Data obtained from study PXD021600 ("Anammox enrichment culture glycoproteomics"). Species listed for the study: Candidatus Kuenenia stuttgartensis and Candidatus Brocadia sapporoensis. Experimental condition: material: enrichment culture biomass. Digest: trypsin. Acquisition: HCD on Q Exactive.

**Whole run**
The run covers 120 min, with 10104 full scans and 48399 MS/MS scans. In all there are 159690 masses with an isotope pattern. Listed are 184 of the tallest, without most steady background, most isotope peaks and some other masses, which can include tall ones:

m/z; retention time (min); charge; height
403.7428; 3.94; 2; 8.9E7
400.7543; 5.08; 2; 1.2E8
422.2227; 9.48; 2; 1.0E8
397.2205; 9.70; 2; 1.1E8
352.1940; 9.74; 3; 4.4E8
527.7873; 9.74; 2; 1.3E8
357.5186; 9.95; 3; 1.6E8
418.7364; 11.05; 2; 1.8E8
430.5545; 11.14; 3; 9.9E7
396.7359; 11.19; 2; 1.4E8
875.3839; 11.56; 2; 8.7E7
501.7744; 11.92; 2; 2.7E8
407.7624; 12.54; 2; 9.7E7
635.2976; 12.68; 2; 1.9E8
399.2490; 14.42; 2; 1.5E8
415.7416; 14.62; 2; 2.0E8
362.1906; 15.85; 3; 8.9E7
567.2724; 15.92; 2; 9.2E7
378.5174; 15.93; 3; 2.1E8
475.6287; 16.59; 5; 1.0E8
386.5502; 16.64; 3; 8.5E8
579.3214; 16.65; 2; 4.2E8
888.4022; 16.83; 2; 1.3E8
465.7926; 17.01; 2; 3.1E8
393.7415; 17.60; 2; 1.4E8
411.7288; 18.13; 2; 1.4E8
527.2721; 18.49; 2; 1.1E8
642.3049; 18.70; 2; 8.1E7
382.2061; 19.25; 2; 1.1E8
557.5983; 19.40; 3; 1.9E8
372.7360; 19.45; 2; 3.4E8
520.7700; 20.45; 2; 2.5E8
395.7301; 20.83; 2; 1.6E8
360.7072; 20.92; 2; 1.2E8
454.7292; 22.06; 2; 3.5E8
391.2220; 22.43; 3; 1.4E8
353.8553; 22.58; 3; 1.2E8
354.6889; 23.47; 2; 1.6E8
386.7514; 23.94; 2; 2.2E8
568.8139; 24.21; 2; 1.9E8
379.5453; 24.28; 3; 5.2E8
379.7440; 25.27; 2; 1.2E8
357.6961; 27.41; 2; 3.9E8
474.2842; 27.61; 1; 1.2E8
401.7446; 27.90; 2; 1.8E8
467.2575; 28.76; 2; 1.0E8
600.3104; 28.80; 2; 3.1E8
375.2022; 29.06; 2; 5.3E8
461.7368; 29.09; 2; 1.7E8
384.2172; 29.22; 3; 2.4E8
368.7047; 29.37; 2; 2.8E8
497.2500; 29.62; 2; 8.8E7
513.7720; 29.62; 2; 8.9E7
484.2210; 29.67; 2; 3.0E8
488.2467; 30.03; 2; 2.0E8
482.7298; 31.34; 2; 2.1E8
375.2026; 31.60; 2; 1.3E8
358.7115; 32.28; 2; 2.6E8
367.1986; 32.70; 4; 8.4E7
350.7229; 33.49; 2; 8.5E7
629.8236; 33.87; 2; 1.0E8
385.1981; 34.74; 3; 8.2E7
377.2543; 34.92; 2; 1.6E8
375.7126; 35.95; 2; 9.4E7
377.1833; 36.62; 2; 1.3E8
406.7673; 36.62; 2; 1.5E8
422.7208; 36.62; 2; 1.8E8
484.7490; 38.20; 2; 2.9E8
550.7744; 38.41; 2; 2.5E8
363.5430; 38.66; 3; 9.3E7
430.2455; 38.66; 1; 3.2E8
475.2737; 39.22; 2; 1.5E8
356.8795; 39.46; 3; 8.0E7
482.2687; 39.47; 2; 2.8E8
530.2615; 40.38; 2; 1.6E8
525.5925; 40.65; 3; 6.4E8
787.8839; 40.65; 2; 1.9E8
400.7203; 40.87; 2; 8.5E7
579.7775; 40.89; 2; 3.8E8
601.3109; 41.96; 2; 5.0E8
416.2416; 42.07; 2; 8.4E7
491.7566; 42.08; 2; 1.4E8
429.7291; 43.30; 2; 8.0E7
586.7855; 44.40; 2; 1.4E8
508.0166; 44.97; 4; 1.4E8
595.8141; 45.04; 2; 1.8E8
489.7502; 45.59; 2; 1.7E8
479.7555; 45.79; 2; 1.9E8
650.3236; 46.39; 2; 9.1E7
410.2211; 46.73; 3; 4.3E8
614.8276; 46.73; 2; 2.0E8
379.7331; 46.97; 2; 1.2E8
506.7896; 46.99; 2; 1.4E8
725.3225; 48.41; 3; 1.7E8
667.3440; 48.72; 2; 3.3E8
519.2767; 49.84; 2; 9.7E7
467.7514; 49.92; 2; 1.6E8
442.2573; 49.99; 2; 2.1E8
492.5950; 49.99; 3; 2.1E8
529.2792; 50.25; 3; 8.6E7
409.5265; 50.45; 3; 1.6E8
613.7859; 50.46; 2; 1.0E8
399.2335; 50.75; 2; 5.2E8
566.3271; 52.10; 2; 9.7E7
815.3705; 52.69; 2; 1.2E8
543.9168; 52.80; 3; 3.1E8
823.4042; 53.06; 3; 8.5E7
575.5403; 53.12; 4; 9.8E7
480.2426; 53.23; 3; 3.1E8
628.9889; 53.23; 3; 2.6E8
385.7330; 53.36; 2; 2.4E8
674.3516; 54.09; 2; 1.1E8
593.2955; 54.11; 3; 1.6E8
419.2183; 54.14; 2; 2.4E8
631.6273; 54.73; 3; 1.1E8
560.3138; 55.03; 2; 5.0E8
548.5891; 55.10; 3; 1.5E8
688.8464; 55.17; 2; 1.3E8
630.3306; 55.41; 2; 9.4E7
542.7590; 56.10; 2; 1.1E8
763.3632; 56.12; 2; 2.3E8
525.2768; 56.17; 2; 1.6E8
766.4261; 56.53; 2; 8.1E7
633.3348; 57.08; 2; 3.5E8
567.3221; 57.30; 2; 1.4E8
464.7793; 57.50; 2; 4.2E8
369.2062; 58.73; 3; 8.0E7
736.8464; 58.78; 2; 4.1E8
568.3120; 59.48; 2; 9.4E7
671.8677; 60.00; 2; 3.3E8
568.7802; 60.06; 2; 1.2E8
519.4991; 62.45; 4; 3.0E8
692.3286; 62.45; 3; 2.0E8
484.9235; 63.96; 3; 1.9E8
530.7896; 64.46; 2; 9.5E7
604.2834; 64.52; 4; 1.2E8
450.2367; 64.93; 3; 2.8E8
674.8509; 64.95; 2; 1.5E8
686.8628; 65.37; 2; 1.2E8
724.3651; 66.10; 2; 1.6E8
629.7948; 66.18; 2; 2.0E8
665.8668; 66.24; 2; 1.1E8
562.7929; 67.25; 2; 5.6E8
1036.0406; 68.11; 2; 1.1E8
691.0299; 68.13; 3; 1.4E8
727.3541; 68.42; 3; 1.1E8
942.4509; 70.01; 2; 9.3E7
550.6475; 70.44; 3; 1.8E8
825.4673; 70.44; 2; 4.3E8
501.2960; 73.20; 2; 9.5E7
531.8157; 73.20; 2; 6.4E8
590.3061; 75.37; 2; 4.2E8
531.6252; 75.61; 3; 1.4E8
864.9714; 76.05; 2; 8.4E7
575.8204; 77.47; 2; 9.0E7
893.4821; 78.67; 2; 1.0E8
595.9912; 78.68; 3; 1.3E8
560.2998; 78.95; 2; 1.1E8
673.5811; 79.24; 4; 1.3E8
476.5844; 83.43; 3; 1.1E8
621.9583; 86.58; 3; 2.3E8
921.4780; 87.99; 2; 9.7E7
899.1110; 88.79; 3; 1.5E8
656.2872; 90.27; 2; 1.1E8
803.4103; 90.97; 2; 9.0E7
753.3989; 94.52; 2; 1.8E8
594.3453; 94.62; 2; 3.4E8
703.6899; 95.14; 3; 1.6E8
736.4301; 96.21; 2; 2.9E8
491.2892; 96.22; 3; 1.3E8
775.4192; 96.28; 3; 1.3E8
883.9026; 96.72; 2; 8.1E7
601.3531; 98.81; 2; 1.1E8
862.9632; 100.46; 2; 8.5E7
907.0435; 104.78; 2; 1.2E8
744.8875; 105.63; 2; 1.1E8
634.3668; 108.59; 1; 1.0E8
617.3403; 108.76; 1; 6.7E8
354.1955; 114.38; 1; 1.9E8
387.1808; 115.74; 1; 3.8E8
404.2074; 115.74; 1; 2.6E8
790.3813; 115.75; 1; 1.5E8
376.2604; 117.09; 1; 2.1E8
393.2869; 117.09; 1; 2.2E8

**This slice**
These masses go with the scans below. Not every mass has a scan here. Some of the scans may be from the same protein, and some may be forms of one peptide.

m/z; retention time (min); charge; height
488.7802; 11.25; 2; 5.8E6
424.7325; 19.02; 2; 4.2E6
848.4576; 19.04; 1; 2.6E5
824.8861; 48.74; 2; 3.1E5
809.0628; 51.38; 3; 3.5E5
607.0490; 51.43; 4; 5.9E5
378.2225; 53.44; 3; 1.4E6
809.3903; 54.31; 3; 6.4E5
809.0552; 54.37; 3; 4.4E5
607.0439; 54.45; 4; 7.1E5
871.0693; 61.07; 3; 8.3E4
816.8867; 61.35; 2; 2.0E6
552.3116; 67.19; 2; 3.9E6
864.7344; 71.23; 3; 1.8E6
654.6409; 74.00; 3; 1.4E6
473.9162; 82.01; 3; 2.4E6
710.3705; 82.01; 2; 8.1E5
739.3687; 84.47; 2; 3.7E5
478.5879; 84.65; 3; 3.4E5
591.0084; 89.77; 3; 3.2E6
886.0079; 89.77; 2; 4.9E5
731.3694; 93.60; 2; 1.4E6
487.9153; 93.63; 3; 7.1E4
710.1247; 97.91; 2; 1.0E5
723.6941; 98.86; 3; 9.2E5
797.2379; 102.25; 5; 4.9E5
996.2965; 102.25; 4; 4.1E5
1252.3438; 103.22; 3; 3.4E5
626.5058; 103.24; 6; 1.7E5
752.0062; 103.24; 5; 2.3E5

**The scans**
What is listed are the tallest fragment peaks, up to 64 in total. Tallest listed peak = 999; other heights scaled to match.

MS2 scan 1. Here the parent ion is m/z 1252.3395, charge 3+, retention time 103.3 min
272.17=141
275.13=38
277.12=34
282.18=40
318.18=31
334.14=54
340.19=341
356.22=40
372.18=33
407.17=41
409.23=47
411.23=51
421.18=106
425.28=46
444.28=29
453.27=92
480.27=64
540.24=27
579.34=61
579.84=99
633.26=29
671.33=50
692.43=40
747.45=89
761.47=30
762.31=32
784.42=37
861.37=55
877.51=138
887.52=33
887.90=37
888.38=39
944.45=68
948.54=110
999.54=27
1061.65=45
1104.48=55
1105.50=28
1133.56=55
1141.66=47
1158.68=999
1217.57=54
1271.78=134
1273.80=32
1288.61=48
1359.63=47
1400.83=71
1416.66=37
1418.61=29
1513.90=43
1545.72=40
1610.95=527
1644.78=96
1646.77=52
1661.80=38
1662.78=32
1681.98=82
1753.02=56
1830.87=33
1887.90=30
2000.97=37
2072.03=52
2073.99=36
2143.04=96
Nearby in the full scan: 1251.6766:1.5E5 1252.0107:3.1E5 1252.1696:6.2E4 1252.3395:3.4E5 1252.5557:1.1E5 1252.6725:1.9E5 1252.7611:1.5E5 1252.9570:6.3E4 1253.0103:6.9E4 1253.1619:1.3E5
Top candidate: LLEEGELPDHPADEVWGLAAPLEIPLAGQIVAHPR selected as M+2
Match confidence: 0.99
Marked peaks: y2 at 272.17; y3 at 409.23; y4 at 480.27; y5 at 579.34; y6 at 692.43; y8 at 877.51; y9 at 948.54; y11 at 1158.68; y11(2+) at 579.84; y12 at 1271.78; y13 at 1400.83; y14 at 1513.90; y15 at 1610.95; y16 at 1681.98; y17 at 1753.02; b3 at 356.22; b6 at 671.33; b7 at 784.42; b10 at 1133.56; b13 at 1416.66; b14 at 1545.72; b15 at 1644.78; b16 at 1830.87; b17 at 1887.90; b17(2+) at 944.45; b18 at 2000.97; b19 at 2072.03; b20 at 2143.04; y11-17 at 1141.66; internal APL at 282.18; internal ELP at 340.19; internal LEE at 372.18; internal APLE at 411.23; internal DHPA at 421.18; internal PLEI at 453.27; internal PDHPAD at 633.26

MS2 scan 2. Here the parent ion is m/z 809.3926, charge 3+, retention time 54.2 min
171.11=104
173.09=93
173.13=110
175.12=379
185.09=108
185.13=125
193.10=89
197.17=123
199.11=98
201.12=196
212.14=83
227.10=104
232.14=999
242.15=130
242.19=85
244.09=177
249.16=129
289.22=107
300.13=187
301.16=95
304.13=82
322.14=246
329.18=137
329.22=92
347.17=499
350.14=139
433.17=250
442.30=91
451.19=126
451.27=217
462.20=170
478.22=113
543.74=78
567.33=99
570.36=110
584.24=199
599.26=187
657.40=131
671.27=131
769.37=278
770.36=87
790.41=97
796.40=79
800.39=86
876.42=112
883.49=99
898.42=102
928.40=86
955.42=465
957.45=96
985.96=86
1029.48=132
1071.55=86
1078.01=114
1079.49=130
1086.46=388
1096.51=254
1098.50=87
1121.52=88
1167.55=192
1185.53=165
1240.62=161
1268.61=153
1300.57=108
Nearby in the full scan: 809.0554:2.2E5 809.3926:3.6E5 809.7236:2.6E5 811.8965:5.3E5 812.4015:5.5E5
Top candidate: KISIQSPENQDVMGEGLHDN(deam)GR selected as M+1
Match confidence: 0.65
Marked peaks: y1 at 175.12; y2 at 232.14; y3 at 347.17; y4 at 462.20; y5 at 599.26; y5(2+) at 300.13; y7 at 769.37; y8 at 898.42; y9 at 955.42; y9(2+) at 478.22; y10 at 1086.46; y10(2+) at 543.74; y11 at 1185.53; y12 at 1300.57; y17(2+) at 928.40; b2 at 242.19; b3 at 329.22; b4 at 442.30; b5 at 570.36; b6 at 657.40; b8 at 883.49; b11 at 1240.62; internal GL at 171.11; internal IS-28 at 173.13; internal SP at 185.09; internal PE-28 at 199.11; internal IS at 201.12; internal PE at 227.10; internal IQ at 242.15; internal EN at 244.09; internal SIQ at 329.18; internal PENQD at 584.24

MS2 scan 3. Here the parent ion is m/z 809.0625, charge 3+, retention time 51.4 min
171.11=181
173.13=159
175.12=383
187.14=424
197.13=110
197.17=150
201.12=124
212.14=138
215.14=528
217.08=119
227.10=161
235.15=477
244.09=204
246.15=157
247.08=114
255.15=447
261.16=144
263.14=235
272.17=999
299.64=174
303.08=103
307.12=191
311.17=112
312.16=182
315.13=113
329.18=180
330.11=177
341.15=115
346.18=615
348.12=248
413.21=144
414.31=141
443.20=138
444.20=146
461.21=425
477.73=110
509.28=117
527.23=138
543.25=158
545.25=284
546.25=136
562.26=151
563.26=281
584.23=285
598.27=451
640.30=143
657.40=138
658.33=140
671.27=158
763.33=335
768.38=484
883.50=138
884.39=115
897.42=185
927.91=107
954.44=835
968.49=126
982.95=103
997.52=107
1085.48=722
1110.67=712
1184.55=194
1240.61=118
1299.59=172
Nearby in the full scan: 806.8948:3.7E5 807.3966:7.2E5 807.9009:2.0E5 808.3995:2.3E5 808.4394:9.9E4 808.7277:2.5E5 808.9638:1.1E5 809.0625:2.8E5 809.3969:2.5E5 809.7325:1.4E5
Top candidate: KISIQSPENQDVMGEGLHDNGR selected as M+1
Match confidence: 0.99
Marked peaks: y1 at 175.12; y3 at 346.18; y4 at 461.21; y5 at 598.27; y5(2+) at 299.64; y7 at 768.38; y8 at 897.42; y9 at 954.44; y9(2+) at 477.73; y10 at 1085.48; y10(2+) at 543.25; y11 at 1184.55; y12 at 1299.59; y16(2+) at 884.39; y17(2+) at 927.91; b6 at 657.40; b8 at 883.50; b9 at 997.52; b11 at 1240.61; y4-18 at 443.20; internal GEG at 244.09; internal SIQ-18 at 311.17; internal SIQ at 329.18; internal PEN at 341.15; internal PENQD at 584.23

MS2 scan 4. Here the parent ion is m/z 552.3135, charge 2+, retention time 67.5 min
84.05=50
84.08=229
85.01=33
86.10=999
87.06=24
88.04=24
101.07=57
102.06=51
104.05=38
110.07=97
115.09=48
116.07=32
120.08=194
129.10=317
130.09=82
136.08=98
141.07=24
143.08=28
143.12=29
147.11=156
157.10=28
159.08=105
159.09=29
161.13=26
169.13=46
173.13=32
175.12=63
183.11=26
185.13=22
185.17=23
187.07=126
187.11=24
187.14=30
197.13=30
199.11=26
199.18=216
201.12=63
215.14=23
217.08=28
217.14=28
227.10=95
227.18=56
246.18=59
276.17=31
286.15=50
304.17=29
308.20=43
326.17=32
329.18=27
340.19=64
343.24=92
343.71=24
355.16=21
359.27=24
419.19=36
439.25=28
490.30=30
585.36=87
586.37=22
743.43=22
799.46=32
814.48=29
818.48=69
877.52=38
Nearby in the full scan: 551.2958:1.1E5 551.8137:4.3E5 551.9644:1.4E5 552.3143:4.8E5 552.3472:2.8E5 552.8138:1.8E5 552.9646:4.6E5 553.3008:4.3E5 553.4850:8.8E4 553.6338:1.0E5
Top candidate: DAVSLQFPVK
Match confidence: 0.99
Marked peaks: y1 at 147.11; y2 at 246.18; y3 at 343.24; y4 at 490.30; y7 at 818.48; b2 at 187.07; y1-18 at 129.10; y1-17 at 130.09; b4-18 at 355.16; a1 at 88.04; a2 at 159.08; internal PV-28 at 169.13; internal SL-28 at 173.13; internal SL-18 at 183.11; internal VS at 187.11; internal PV at 197.13; internal SL at 201.12; internal SLQ at 329.18; imm Q-17 at 84.05; imm K-17 at 84.08; imm L/I at 86.10; imm Q at 101.07; imm F at 120.08

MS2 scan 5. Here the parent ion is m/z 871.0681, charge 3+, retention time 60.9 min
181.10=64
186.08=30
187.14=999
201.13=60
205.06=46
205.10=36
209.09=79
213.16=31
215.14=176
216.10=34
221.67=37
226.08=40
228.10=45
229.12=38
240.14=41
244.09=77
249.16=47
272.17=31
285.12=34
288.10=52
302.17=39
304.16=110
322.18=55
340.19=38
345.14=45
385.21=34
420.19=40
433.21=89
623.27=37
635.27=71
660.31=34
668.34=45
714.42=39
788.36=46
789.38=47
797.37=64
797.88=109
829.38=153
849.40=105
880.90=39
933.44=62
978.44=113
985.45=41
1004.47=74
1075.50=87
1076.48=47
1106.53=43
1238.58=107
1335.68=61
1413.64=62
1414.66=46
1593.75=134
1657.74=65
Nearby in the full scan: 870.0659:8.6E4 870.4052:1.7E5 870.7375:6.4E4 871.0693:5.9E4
Top candidate: TISTGFNETPM(ox)GSYKETLSDEER selected as M+3
Match confidence: 0.85
Marked peaks: y2 at 304.16; y3 at 433.21; y5 at 635.27; y7 at 849.40; y8 at 978.44; y9 at 1106.53; y12 at 1413.64; y14 at 1657.74; y14(2+) at 829.38; b2 at 215.14; b3 at 302.17; y14-64 at 1593.75; b4-18 at 385.21; b9-18 at 933.44; a2 at 187.14; internal IS at 201.13; internal M(ox)G at 205.06; internal GF at 205.10; internal NE-28 at 216.10; internal NE-18 at 226.08; internal NE at 244.09; internal NET at 345.14; internal TGFN at 420.19

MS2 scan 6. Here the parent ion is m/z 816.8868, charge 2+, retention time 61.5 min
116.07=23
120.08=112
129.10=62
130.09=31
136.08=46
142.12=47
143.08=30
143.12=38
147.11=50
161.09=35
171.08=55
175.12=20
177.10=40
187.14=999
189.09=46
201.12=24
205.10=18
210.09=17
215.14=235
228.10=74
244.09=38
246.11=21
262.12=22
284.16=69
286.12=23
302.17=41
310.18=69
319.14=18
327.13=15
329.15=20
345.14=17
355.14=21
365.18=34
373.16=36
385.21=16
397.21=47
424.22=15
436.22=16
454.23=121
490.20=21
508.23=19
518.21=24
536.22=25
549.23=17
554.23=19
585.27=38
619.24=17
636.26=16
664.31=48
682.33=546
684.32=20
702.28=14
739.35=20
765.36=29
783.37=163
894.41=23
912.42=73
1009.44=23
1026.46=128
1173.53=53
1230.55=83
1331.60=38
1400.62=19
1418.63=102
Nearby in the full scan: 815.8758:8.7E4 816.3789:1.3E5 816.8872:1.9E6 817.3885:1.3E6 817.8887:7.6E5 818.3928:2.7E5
Top candidate: TISTGFNETPMGSYK
Match confidence: 0.99
Marked peaks: y1 at 147.11; y2 at 310.18; y3 at 397.21; y4 at 454.23; y5 at 585.27; y6 at 682.33; y7 at 783.37; y8 at 912.42; y9 at 1026.46; y10 at 1173.53; y11 at 1230.55; y12 at 1331.60; y13 at 1418.63; b2 at 215.14; b3 at 302.17; y1-18 at 129.10; y1-17 at 130.09; y4-18 at 436.22; y6-18 at 664.31; y7-18 at 765.36; y8-18 at 894.41; y9-17 at 1009.44; y13-18 at 1400.62; b3-18 at 284.16; b4-18 at 385.21; a2 at 187.14; internal ST-28 at 161.09; internal ST-18 at 171.08; internal GF-28 at 177.10; internal ST at 189.09; internal IS at 201.12; internal GF at 205.10; internal STG-18 at 228.10; internal NE at 244.09; internal STG at 246.11; internal FN at 262.12; internal PMG at 286.12; internal GFN at 319.14; internal PMGS at 373.16; internal PMGSY at 536.22; imm F at 120.08; imm Y at 136.08

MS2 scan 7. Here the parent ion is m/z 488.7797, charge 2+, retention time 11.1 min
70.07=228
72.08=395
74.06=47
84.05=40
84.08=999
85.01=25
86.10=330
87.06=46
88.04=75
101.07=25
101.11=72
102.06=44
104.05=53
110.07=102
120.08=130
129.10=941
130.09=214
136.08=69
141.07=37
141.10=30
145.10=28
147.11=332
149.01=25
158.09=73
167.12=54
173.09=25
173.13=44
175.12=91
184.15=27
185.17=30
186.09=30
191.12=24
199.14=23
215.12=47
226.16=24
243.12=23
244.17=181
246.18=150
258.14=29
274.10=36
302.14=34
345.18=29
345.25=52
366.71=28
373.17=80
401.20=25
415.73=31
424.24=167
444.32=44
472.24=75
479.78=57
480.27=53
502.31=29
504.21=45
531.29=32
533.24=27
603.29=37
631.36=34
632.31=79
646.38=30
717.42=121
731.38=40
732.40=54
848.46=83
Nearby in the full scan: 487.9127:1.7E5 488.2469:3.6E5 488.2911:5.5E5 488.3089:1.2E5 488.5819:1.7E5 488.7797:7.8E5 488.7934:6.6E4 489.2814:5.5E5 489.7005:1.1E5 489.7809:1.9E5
Top candidate: KMASDVVVK
Match confidence: 0.99
Marked peaks: y1 at 147.11; y2 at 246.18; y3 at 345.25; y4 at 444.32; y6 at 646.38; y7 at 717.42; y8 at 848.46; b5 at 533.24; b6 at 632.31; b7 at 731.38; b8(2+) at 415.73; y1-18 at 129.10; y1-17 at 130.09; b2-17 at 243.12; a1 at 101.11; precursor-18(2+) at 479.78; precursor-17(2+) at 480.27; internal ASD at 274.10; internal SDV at 302.14; internal ASDV at 373.17; internal SDVV at 401.20; imm V at 72.08; imm K-17 at 84.08; imm D at 88.04; imm M at 104.05

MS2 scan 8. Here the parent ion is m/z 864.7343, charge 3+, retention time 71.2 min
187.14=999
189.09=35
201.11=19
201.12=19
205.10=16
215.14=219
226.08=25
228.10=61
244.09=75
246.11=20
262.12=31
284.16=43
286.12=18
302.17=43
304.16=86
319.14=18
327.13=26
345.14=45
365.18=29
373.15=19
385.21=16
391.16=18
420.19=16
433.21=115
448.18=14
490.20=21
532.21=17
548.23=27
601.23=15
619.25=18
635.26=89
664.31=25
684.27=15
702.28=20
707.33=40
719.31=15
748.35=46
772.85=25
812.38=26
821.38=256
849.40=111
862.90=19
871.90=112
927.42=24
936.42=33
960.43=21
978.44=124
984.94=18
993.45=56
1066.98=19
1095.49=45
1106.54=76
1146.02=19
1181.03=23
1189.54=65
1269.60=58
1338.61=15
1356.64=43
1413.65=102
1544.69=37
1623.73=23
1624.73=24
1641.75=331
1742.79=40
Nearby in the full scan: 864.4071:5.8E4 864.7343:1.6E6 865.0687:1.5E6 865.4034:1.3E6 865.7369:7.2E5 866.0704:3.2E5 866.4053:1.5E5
Compared with scan 6, this peptide measures about 959.42 Da heavier. Recurring here: that scan's b2 and b3. Shifted by that mass: scan 6's y1 to 1106.54 (y9 here), y2 to 1269.60 (y10 here), y3 to 1356.64 (y11 here), y4 to 1413.65 (y12 here), y5 to 1544.69 (y13 here).
Top candidate: TISTGFNETPMGSYKETLSDEER
Match confidence: 0.99
Marked peaks: y2 at 304.16; y3 at 433.21; y4 at 548.23; y5 at 635.26; y6 at 748.35; y7 at 849.40; y8 at 978.44; y9 at 1106.54; y10 at 1269.60; y11 at 1356.64; y12 at 1413.65; y12(2+) at 707.33; y13 at 1544.69; y13(2+) at 772.85; y14 at 1641.75; y14(2+) at 821.38; y15 at 1742.79; y15(2+) at 871.90; y16(2+) at 936.42; y17(2+) at 993.45; y18(2+) at 1066.98; y19(2+) at 1095.49; y20(2+) at 1146.02; y21(2+) at 1189.54; b2 at 215.14; b3 at 302.17; y8-18 at 960.43; y14-18 at 1623.73; y14-17 at 1624.73; y14-18(2+) at 812.38; y15-18(2+) at 862.90; y16-18(2+) at 927.42; b3-18 at 284.16; b4-18 at 385.21; a2 at 187.14; internal ST at 189.09; internal IS at 201.12; internal GF at 205.10; internal NE-18 at 226.08; internal STG-18 at 228.10; internal NE at 244.09; internal STG at 246.11; internal FN at 262.12; internal PMG at 286.12; internal GFN at 319.14; internal NET-18 at 327.13; internal NET at 345.14; internal PMGS at 373.15; internal FNE at 391.16; internal TGFN at 420.19; internal GFNE at 448.18; internal PMGSYK at 664.31

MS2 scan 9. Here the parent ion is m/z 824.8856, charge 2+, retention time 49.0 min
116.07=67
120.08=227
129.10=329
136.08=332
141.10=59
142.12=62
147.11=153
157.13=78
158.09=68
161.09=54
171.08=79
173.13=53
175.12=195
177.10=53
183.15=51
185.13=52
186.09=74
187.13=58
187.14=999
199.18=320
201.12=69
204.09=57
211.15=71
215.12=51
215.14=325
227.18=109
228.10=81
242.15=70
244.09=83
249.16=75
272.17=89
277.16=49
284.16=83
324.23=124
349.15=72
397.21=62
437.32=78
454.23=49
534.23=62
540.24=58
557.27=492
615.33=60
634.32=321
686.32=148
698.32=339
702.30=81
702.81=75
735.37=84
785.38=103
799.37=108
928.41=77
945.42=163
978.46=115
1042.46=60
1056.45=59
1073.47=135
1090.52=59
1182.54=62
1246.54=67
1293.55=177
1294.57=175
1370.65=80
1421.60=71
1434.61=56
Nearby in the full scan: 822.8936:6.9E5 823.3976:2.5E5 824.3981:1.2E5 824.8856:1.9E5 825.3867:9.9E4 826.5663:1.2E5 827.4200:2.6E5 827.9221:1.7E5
Relative to scan 6, this peptide measures about 16.00 Da heavier. The peaks in common include that scan's b2, y1, y3 and y4. Moved by the same mass: that scan's y6 to 698.32, y7 to 799.37, y8 to 928.41, y9 to 1042.46, y11 to 1246.54.
Top candidate: TISTGFNETPM(ox)GSYK
Match confidence: 0.99
Marked peaks: y1 at 147.11; y3 at 397.21; y4 at 454.23; y6 at 698.32; y7 at 799.37; y8 at 928.41; y9 at 1042.46; y11 at 1246.54; y13 at 1434.61; b2 at 215.14; y1-18 at 129.10; y6-64 at 634.32; y7-64 at 735.37; y9-64 at 978.46; y11-64 at 1182.54; b3-18 at 284.16; a2 at 187.14; imm F at 120.08; imm Y at 136.08

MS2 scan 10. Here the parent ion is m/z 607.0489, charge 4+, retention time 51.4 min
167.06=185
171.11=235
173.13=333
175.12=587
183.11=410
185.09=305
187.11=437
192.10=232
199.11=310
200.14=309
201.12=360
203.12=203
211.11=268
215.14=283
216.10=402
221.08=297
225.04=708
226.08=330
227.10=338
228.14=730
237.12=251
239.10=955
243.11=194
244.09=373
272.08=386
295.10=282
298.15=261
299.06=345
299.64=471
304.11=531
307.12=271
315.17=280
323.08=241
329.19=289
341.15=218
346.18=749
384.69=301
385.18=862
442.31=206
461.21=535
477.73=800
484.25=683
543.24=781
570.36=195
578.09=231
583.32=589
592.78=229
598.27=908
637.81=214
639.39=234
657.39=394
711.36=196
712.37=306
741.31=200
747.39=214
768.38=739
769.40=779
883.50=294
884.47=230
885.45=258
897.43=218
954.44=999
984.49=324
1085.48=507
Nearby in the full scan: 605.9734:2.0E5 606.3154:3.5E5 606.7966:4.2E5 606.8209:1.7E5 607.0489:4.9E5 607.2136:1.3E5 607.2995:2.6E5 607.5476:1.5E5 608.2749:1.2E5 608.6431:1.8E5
Top candidate: KISIQSPENQDVMGEGLHDNGR selected as M+1
Match confidence: 0.98
Marked peaks: y1 at 175.12; y3 at 346.18; y4 at 461.21; y5 at 598.27; y5(2+) at 299.64; y6 at 711.36; y7 at 768.38; y7(2+) at 384.69; y8 at 897.43; y9 at 954.44; y9(2+) at 477.73; y10 at 1085.48; y10(2+) at 543.24; y11(2+) at 592.78; b4 at 442.31; b5 at 570.36; b6 at 657.39; b8 at 883.50; b6-18 at 639.39; internal GEG-18 at 226.08; internal GEG at 244.09; internal SIQ at 329.19; internal PEN at 341.15; y6 isotope at 712.37

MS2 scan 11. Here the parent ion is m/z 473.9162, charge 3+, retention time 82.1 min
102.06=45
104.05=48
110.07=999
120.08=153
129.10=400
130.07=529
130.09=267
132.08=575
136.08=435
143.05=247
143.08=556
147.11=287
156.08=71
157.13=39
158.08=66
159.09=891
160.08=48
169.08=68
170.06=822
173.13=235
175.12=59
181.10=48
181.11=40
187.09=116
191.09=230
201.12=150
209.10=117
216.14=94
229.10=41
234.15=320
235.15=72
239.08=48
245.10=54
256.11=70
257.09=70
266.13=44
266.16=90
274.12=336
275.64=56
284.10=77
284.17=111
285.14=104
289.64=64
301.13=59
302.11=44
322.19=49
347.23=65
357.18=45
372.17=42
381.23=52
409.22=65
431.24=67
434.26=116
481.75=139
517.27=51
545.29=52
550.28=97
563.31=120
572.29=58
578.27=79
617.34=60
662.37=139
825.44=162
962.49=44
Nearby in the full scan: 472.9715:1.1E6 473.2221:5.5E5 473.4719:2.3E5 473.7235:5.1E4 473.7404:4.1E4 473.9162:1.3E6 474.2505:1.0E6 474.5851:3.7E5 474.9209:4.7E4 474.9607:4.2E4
Top candidate: WSLAHYVESLSK
Match confidence: 0.99
Marked peaks: y1 at 147.11; y2 at 234.15; y3 at 347.23; y4 at 434.26; y5 at 563.31; y6 at 662.37; y7 at 825.44; y8 at 962.49; y8(2+) at 481.75; y9(2+) at 517.27; y11(2+) at 617.34; b2 at 274.12; y1-18 at 129.10; y1-17 at 130.09; y2-18 at 216.14; y5-18 at 545.29; b2-18 at 256.11; internal SL-28 at 173.13; internal AH-28 at 181.11; internal SL at 201.12; internal AH at 209.10; internal HY at 301.13; internal LAH at 322.19; internal AHY at 372.17; internal SLAH at 409.22; imm E at 102.06; imm H at 110.07; imm Y at 136.08; imm W at 159.09

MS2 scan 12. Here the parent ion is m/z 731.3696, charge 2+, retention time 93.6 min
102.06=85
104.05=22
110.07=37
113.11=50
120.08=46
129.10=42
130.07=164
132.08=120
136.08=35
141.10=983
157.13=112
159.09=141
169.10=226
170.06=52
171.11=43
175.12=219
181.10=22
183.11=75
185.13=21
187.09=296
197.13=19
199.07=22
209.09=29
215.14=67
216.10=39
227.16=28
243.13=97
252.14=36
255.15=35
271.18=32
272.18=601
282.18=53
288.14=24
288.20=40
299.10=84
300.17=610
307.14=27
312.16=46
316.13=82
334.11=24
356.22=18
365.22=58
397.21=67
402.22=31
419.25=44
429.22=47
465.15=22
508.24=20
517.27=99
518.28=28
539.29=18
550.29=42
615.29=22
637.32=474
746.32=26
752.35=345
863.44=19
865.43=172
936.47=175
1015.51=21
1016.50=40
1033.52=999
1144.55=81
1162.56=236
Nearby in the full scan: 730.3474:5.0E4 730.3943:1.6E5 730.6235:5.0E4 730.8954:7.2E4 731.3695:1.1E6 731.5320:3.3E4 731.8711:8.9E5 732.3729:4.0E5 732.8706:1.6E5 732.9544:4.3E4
Top candidate: LWEPAIDSMMIR
Match confidence: 0.99
Marked peaks: y1 at 175.12; y2 at 288.20; y3 at 419.25; y4 at 550.29; y5 at 637.32; y6 at 752.35; y7 at 865.43; y8 at 936.47; y9 at 1033.52; y9(2+) at 517.27; y10 at 1162.56; b2 at 300.17; b3 at 429.22; y2-17 at 271.18; y3-17 at 402.22; y9-18 at 1015.51; y9-17 at 1016.50; y10-18 at 1144.55; a2 at 272.18; internal PA-28 at 141.10; internal AI-28 at 157.13; internal PA at 169.10; internal AI at 185.13; internal PAI at 282.18; internal WE-28 at 288.14; internal WE at 316.13; internal DSM at 334.11; internal PAID at 397.21; internal DSMM at 465.15; internal PAIDSM at 615.29; imm E at 102.06; imm M at 104.05; imm W at 159.09

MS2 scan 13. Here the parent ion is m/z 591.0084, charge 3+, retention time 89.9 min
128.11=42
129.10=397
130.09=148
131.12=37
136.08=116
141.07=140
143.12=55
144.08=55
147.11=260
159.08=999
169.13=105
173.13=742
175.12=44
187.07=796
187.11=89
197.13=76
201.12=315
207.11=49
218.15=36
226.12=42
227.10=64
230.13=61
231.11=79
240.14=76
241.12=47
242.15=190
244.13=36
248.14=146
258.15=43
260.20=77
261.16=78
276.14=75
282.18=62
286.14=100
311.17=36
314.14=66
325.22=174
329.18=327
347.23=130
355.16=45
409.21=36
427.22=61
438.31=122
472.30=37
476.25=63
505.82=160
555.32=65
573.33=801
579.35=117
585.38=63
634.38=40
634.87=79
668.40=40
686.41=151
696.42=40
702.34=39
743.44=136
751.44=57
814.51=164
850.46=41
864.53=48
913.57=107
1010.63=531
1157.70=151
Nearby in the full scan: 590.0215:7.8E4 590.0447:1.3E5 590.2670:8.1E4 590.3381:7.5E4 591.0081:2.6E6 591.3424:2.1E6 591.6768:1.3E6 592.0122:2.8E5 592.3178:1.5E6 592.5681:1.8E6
Relative to scan 4, this peptide measures about 667.39 Da heavier. Recurring here: scan 4's b2 and y1. Shifted by that mass: that scan's y3 to 1010.63 (y9 here), y4 to 1157.70 (y10 here).
Top candidate: DAVSLQFPVKIPESLK
Match confidence: 0.99
Marked peaks: y1 at 147.11; y2 at 260.20; y3 at 347.23; y5 at 573.33; y6 at 686.41; y7 at 814.51; y9 at 1010.63; y9(2+) at 505.82; y10 at 1157.70; y10(2+) at 579.35; y13(2+) at 743.44; b2 at 187.07; b3 at 286.14; y1-18 at 129.10; y1-17 at 130.09; y4-17(2+) at 230.13; y5-18 at 555.32; y6-18 at 668.40; y11-18(2+) at 634.38; y11-17(2+) at 634.87; b4-18 at 355.16; a2 at 159.08; a3 at 258.15; internal PV-28 at 169.13; internal SL-28 at 173.13; internal VS at 187.11; internal PV at 197.13; internal SL at 201.12; internal PE at 227.10; internal LQ at 242.15; internal QF-28 at 248.14; internal QF at 276.14; internal SLQ-18 at 311.17; internal PES at 314.14; internal PVK at 325.22; internal SLQ at 329.18; internal IPES at 427.22; internal PVKI at 438.31; internal SLQF at 476.25

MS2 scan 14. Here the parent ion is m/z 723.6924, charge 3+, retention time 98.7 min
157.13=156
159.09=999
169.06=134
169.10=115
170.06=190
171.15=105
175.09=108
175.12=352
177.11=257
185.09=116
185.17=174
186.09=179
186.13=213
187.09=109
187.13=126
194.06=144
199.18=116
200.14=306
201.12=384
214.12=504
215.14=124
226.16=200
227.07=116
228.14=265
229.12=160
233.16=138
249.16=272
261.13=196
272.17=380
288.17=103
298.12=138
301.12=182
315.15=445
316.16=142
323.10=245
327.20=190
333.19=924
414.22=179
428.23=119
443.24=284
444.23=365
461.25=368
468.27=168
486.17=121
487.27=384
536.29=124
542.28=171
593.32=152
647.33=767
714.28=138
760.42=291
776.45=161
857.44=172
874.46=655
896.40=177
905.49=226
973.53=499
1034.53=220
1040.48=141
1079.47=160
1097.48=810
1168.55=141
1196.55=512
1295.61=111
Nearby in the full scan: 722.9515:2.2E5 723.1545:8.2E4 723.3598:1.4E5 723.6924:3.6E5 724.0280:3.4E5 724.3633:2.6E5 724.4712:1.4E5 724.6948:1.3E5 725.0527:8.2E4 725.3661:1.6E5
Top candidate: KPYFGMGDSGGVVNLWQWK
Match confidence: 0.99
Marked peaks: y2 at 333.19; y3 at 461.25; y4 at 647.33; y5 at 760.42; y6 at 874.46; y7 at 973.53; y7(2+) at 487.27; b2 at 226.16; b4 at 536.29; b5 at 593.32; b8 at 896.40; b11 at 1097.48; b12 at 1196.55; b13 at 1295.61; y2-17 at 316.16; y3-18 at 443.24; y3-17 at 444.23; y6-17 at 857.44; b11-18 at 1079.47; a12 at 1168.55; internal VN-28 at 186.13; internal NL-28 at 200.14; internal VN at 214.12; internal NL at 228.14; internal PY at 261.13; internal WQ at 315.15; internal VNL at 327.20; internal NLW at 414.22; internal LWQ at 428.23; internal NLWQ at 542.28; imm W at 159.09

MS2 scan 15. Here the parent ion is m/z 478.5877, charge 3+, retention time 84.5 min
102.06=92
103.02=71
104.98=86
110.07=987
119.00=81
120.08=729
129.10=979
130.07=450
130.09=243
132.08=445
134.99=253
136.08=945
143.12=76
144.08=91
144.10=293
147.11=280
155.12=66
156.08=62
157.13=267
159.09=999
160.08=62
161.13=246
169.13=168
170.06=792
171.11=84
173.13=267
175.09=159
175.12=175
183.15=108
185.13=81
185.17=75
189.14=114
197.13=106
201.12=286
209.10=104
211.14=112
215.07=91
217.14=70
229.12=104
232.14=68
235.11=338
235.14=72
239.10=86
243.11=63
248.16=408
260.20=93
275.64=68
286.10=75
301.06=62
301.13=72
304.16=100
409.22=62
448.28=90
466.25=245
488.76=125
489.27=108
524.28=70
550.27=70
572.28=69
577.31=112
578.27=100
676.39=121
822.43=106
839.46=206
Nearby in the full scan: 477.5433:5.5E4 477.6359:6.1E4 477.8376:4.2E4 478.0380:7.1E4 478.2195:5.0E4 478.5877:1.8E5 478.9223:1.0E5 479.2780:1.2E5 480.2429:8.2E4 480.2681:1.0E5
Top candidate: no peptide assigned

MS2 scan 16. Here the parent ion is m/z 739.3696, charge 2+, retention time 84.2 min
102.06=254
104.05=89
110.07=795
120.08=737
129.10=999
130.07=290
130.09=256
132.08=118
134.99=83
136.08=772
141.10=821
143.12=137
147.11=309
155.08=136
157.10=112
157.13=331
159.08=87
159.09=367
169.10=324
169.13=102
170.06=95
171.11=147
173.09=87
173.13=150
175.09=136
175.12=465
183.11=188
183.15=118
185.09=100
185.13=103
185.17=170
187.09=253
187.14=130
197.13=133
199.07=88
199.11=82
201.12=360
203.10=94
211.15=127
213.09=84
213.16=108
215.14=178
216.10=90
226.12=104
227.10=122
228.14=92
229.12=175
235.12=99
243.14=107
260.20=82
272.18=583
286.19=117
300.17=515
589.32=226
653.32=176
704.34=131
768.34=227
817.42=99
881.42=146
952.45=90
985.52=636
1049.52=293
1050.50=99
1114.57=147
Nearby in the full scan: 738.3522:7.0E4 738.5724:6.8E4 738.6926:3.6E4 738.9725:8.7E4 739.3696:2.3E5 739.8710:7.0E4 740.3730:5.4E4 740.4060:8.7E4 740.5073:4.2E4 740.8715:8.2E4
Against scan 12, this peptide measures about 16.00 Da heavier. Shared peaks include that scan's b2 and y1. Moved by the same mass: scan 12's y5 to 653.32, y6 to 768.34, y7 to 881.42, y8 to 952.45, y9 to 1049.52.
Top candidate: LWEPAIDSM(ox)MIR
Match confidence: 0.55
Alternative assignments: LWEPAIDSMM(ox)IR (confidence 0.40)
Marked peaks (top candidate): y1 at 175.12; y5 at 653.32; y6 at 768.34; y7 at 881.42; y8 at 952.45; y9 at 1049.52; b2 at 300.17; y5-64 at 589.32; y6-64 at 704.34; y9-64 at 985.52; a2 at 272.18; imm E at 102.06; imm M at 104.05; imm W at 159.09

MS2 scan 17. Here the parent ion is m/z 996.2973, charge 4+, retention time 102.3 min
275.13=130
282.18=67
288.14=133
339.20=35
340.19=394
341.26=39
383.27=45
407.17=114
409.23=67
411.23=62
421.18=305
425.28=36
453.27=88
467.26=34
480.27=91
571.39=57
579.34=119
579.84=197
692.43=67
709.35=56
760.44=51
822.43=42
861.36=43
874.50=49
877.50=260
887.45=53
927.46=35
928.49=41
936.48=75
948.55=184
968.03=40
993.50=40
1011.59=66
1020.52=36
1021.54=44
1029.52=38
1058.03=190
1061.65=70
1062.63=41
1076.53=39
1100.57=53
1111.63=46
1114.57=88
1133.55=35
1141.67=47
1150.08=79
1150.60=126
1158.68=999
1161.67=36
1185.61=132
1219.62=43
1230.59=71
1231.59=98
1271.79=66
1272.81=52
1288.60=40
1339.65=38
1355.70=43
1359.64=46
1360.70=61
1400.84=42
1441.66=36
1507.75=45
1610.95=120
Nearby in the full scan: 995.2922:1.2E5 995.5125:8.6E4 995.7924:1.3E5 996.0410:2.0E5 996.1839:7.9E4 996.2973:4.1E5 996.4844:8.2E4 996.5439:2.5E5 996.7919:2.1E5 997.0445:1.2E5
Top candidate: VKLLEEGELPDHPADEVWGLAAPLEIPLAGQIVAHPR selected as M+2
Match confidence: 0.90
Marked peaks: y3 at 409.23; y4 at 480.27; y5 at 579.34; y6 at 692.43; y8 at 877.50; y9 at 948.55; y11 at 1158.68; y11(2+) at 579.84; y15 at 1610.95; b3 at 341.26; b9 at 1011.59; b12 at 1360.70; b17(2+) at 936.48; b18(2+) at 1029.52; b19(2+) at 1058.03; b20(2+) at 1114.57; b21(2+) at 1150.08; b22(2+) at 1185.61; b17-18(2+) at 927.46; b18-18(2+) at 1020.52; internal APL at 282.18; internal PLAG at 339.20; internal ELP at 340.19; internal APLE at 411.23; internal DHPA at 421.18; internal PLEI at 453.27; internal PLAGQ at 467.26

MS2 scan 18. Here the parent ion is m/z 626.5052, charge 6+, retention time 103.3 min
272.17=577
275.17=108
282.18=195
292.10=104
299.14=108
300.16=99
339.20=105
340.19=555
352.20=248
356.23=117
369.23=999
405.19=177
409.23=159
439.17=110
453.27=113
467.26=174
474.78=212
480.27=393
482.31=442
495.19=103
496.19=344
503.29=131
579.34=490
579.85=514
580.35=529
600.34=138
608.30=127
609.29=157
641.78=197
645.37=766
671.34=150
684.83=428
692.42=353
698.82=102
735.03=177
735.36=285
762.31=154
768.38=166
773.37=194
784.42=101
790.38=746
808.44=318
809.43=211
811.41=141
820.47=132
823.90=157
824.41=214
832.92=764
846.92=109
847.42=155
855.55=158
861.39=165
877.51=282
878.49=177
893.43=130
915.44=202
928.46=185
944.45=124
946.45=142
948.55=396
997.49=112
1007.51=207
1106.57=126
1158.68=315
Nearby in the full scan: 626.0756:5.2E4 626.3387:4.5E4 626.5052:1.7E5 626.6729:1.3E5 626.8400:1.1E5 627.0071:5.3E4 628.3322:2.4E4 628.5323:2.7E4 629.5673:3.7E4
Top candidate: LLEEGELPDHPADEVWGLAAPLEIPLAGQIVAHPR selected as M+1
Match confidence: 0.90
Marked peaks: y2 at 272.17; y3 at 409.23; y4 at 480.27; y5 at 579.34; y6 at 692.42; y8 at 877.51; y9 at 948.55; y9(2+) at 474.78; y11 at 1158.68; y11(2+) at 579.85; b3 at 356.23; b6 at 671.34; b7 at 784.42; b14(2+) at 773.37; b17(2+) at 944.45; internal APL at 282.18; internal GEL at 300.16; internal PLAG at 339.20; internal ELP at 340.19; internal PLEI at 453.27; internal PLAGQ at 467.26; internal PLAGQI at 580.35

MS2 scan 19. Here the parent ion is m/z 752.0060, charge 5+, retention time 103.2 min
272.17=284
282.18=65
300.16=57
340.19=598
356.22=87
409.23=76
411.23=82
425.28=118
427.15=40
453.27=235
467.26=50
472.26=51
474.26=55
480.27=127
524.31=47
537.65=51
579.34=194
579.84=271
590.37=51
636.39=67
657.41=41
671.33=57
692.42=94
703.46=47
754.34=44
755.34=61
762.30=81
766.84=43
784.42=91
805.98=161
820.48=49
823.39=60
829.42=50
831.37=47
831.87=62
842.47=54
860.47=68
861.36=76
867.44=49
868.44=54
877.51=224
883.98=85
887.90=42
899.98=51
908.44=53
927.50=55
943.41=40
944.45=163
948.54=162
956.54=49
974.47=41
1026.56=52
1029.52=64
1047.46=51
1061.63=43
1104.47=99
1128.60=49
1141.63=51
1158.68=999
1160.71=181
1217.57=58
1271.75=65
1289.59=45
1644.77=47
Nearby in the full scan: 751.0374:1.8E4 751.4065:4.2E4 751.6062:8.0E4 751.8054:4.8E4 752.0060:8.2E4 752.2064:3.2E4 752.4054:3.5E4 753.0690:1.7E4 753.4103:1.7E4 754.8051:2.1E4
Top candidate: LLEEGELPDHPADEVWGLAAPLEIPLAGQIVAHPR selected as M+3
Match confidence: 0.99
Marked peaks: y2 at 272.17; y3 at 409.23; y4 at 480.27; y5 at 579.34; y6 at 692.42; y7 at 820.48; y8 at 877.51; y9 at 948.54; y10 at 1061.63; y11 at 1158.68; y11(2+) at 579.84; y12 at 1271.75; y12(2+) at 636.39; y15(2+) at 805.98; y15(3+) at 537.65; b3 at 356.22; b6 at 671.33; b7 at 784.42; b15 at 1644.77; b17(2+) at 944.45; y8-17 at 860.47; internal APL at 282.18; internal GEL at 300.16; internal ELP at 340.19; internal APLE at 411.23; internal PLEI at 453.27; internal PLAGQ at 467.26

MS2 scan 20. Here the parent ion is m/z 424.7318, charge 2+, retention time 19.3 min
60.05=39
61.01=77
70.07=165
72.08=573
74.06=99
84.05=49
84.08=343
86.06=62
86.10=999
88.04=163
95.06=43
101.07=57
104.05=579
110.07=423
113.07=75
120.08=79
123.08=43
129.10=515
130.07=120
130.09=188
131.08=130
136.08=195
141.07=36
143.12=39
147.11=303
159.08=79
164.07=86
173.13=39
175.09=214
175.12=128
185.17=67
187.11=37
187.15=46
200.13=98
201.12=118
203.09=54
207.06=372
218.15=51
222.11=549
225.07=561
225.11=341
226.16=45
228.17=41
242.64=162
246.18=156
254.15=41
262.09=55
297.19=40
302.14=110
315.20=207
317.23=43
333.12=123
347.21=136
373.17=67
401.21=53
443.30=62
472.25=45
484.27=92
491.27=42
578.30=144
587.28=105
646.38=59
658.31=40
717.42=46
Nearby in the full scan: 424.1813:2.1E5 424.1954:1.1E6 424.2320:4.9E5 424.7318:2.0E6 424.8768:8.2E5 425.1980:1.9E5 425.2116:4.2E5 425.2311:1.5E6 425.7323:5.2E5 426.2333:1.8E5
Relative to scan 7, this peptide measures about 128.10 Da lighter. Recurring here: scan 7's y1, y2, y6 and y7.
Top candidate: MASDVVVK
Match confidence: 0.95
Marked peaks: y1 at 147.11; y2 at 246.18; y6 at 646.38; y7 at 717.42; b2 at 203.09; y1-18 at 129.10; y1-17 at 130.09; y2-18 at 228.17; a2 at 175.09; internal SDV at 302.14; internal ASDV at 373.17; internal SDVV at 401.21; imm S at 60.05; imm V at 72.08; imm K-17 at 84.08; imm D at 88.04; imm M at 104.05
Likely co-fragmented peptide: SRVEDAMHATR (3+), giving y1 at 175.12; y3 at 347.21; y4 at 484.27; b5 at 587.28; b6 at 658.31

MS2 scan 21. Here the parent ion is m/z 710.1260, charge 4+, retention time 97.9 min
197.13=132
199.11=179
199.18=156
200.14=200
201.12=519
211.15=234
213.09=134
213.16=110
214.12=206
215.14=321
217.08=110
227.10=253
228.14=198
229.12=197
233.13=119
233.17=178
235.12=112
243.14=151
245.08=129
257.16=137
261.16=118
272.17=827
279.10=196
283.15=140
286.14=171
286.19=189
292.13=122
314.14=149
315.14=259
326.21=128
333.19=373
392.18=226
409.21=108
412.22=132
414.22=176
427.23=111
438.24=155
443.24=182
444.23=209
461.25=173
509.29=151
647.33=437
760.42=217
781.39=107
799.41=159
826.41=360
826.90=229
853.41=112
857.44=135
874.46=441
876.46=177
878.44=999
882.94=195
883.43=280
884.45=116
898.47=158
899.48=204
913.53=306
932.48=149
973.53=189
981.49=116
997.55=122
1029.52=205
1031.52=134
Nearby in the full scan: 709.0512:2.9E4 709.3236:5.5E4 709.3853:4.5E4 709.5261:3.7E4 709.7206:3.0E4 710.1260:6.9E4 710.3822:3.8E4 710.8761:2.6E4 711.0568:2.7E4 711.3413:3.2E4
Top candidate: IPESLKKPYFGMGDSGGVVNLWQWK selected as M+1
Match confidence: 0.90
Marked peaks: y2 at 333.19; y3 at 461.25; y4 at 647.33; y5 at 760.42; y6 at 874.46; y7 at 973.53; b2 at 211.15; b4 at 427.23; b17(2+) at 882.94; b18(2+) at 932.48; y3-18 at 443.24; y3-17 at 444.23; y6-17 at 857.44; b4-18 at 409.21; internal GGV at 214.12; internal PES at 314.14; internal NLW at 414.22

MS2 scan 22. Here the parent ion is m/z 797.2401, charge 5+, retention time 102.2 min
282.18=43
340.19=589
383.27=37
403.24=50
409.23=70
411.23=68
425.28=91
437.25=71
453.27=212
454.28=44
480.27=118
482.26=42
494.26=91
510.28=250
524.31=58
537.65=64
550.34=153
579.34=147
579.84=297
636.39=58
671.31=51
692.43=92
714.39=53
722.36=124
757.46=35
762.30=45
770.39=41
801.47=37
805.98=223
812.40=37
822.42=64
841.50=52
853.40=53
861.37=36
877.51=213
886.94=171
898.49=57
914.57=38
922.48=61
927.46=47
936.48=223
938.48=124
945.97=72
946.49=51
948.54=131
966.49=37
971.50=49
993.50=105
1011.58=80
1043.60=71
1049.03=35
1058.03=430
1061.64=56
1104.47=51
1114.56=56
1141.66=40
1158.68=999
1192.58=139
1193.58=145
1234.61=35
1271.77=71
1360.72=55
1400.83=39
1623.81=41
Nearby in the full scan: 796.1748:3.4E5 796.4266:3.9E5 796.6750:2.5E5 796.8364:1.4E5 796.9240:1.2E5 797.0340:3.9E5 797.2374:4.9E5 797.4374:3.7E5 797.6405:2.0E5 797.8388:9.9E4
Top candidate: VKLLEEGELPDHPADEVWGLAAPLEIPLAGQIVAHPR selected as M+2
Match confidence: 0.99
Marked peaks: y3 at 409.23; y4 at 480.27; y5 at 579.34; y6 at 692.43; y8 at 877.51; y9 at 948.54; y11 at 1158.68; y11(2+) at 579.84; y12 at 1271.77; y12(2+) at 636.39; y14(2+) at 757.46; y15(2+) at 805.98; y15(3+) at 537.65; y16(2+) at 841.50; b8 at 898.49; b9 at 1011.58; b12 at 1360.72; b14(3+) at 510.28; b15(2+) at 822.42; b16(2+) at 886.94; b17(2+) at 936.48; b19(2+) at 1058.03; b20(2+) at 1114.56; y11-17 at 1141.66; b17-18(2+) at 927.46; b19-18(2+) at 1049.03; internal APL at 282.18; internal ELP at 340.19; internal APLE at 411.23; internal PLEI at 453.27

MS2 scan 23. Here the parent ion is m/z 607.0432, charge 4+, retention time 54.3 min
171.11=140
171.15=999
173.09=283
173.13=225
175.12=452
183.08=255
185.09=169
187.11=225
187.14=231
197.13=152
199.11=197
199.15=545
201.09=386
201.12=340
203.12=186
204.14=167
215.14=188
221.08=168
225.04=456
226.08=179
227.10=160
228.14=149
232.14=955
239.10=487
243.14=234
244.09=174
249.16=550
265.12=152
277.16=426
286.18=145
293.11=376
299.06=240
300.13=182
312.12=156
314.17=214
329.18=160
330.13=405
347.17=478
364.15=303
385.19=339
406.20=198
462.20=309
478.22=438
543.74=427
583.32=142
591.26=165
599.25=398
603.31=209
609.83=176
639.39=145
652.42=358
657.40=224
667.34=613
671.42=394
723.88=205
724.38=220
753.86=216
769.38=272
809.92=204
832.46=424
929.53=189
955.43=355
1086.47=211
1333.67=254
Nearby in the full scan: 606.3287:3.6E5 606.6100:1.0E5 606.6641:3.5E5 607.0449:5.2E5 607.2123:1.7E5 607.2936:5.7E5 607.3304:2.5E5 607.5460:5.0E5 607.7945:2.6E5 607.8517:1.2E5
Top candidate: KISIQSPENQDVMGEGLHDN(deam)GR
Match confidence: 0.90
Marked peaks: y1 at 175.12; y2 at 232.14; y3 at 347.17; y4 at 462.20; y5 at 599.25; y5(2+) at 300.13; y7(2+) at 385.19; y9 at 955.43; y9(2+) at 478.22; y10 at 1086.47; y10(2+) at 543.74; b6 at 657.40; b6-18 at 639.39; internal GEG-18 at 226.08; internal GEG at 244.09; internal SIQ at 329.18

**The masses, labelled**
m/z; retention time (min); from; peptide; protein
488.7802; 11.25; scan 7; KMASDVVVK; Hypothetical (Diheme) protein (Q1PZE8)
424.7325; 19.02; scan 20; MASDVVVK; Hypothetical (Diheme) protein (Q1PZE8)
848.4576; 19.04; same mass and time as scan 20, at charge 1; MASDVVVK; Hypothetical (Diheme) protein (Q1PZE8)
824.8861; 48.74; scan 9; TISTGFNETPM(ox)GSYK; Hypothetical (Diheme) protein (Q1PZE8)
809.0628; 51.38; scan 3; KISIQSPENQDVMGEGLHDNGR selected as M+1; Hypothetical (Diheme) protein (Q1PZE8)
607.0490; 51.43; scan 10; KISIQSPENQDVMGEGLHDNGR selected as M+1; Hypothetical (Diheme) protein (Q1PZE8)
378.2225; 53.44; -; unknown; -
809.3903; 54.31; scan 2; KISIQSPENQDVMGEGLHDN(deam)GR selected as M+1 (uncertain); Hypothetical (Diheme) protein (Q1PZE8), if the peptide is right
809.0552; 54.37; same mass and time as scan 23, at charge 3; KISIQSPENQDVMGEGLHDN(deam)GR; Hypothetical (Diheme) protein (Q1PZE8)
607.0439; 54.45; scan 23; KISIQSPENQDVMGEGLHDN(deam)GR; Hypothetical (Diheme) protein (Q1PZE8)
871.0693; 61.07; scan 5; TISTGFNETPM(ox)GSYKETLSDEER selected as M+3; Hypothetical (Diheme) protein (Q1PZE8)
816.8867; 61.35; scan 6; TISTGFNETPMGSYK; Hypothetical (Diheme) protein (Q1PZE8)
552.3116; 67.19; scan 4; DAVSLQFPVK; Hypothetical (Diheme) protein (Q1PZE8)
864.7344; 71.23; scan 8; TISTGFNETPMGSYKETLSDEER; Hypothetical (Diheme) protein (Q1PZE8)
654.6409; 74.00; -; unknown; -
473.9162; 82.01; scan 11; WSLAHYVESLSK; Hypothetical (Diheme) protein (Q1PZE8)
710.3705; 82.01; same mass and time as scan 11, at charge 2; WSLAHYVESLSK; Hypothetical (Diheme) protein (Q1PZE8)
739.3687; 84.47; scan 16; LWEPAIDSM(ox)MIR (site uncertain); Hypothetical (Diheme) protein (Q1PZE8)
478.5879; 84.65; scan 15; unknown; -
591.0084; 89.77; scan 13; DAVSLQFPVKIPESLK; Hypothetical (Diheme) protein (Q1PZE8)
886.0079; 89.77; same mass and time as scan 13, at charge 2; DAVSLQFPVKIPESLK; Hypothetical (Diheme) protein (Q1PZE8)
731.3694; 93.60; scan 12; LWEPAIDSMMIR; Hypothetical (Diheme) protein (Q1PZE8)
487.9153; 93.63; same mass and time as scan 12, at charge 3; LWEPAIDSMMIR; Hypothetical (Diheme) protein (Q1PZE8)
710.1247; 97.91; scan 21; IPESLKKPYFGMGDSGGVVNLWQWK selected as M+1; Hypothetical (Diheme) protein (Q1PZE8)
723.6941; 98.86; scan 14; KPYFGMGDSGGVVNLWQWK; Hypothetical (Diheme) protein (Q1PZE8)
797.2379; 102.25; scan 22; VKLLEEGELPDHPADEVWGLAAPLEIPLAGQIVAHPR selected as M+2; Hypothetical (Diheme) protein (Q1PZE8)
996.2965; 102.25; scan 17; VKLLEEGELPDHPADEVWGLAAPLEIPLAGQIVAHPR selected as M+2; Hypothetical (Diheme) protein (Q1PZE8)
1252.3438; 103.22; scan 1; LLEEGELPDHPADEVWGLAAPLEIPLAGQIVAHPR selected as M+2; Hypothetical (Diheme) protein (Q1PZE8)
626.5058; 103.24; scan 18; LLEEGELPDHPADEVWGLAAPLEIPLAGQIVAHPR selected as M+1; Hypothetical (Diheme) protein (Q1PZE8)
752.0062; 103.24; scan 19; LLEEGELPDHPADEVWGLAAPLEIPLAGQIVAHPR selected as M+3; Hypothetical (Diheme) protein (Q1PZE8)

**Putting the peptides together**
- Scans 1, 3, 4, 5, 6, 7, 8, 9, 10, 11, 12, 13, 14, 16, 17, 18, 19, 20, 21, 22 and 23: 13 peptides of Hypothetical (Diheme) protein (KsCSTR_07910, Q1PZE8, Kuenenia stuttgartiensis). These scans cover residues 234-326, 353-387 and 418-439 of its 535 residues. Scan 2 may belong here too.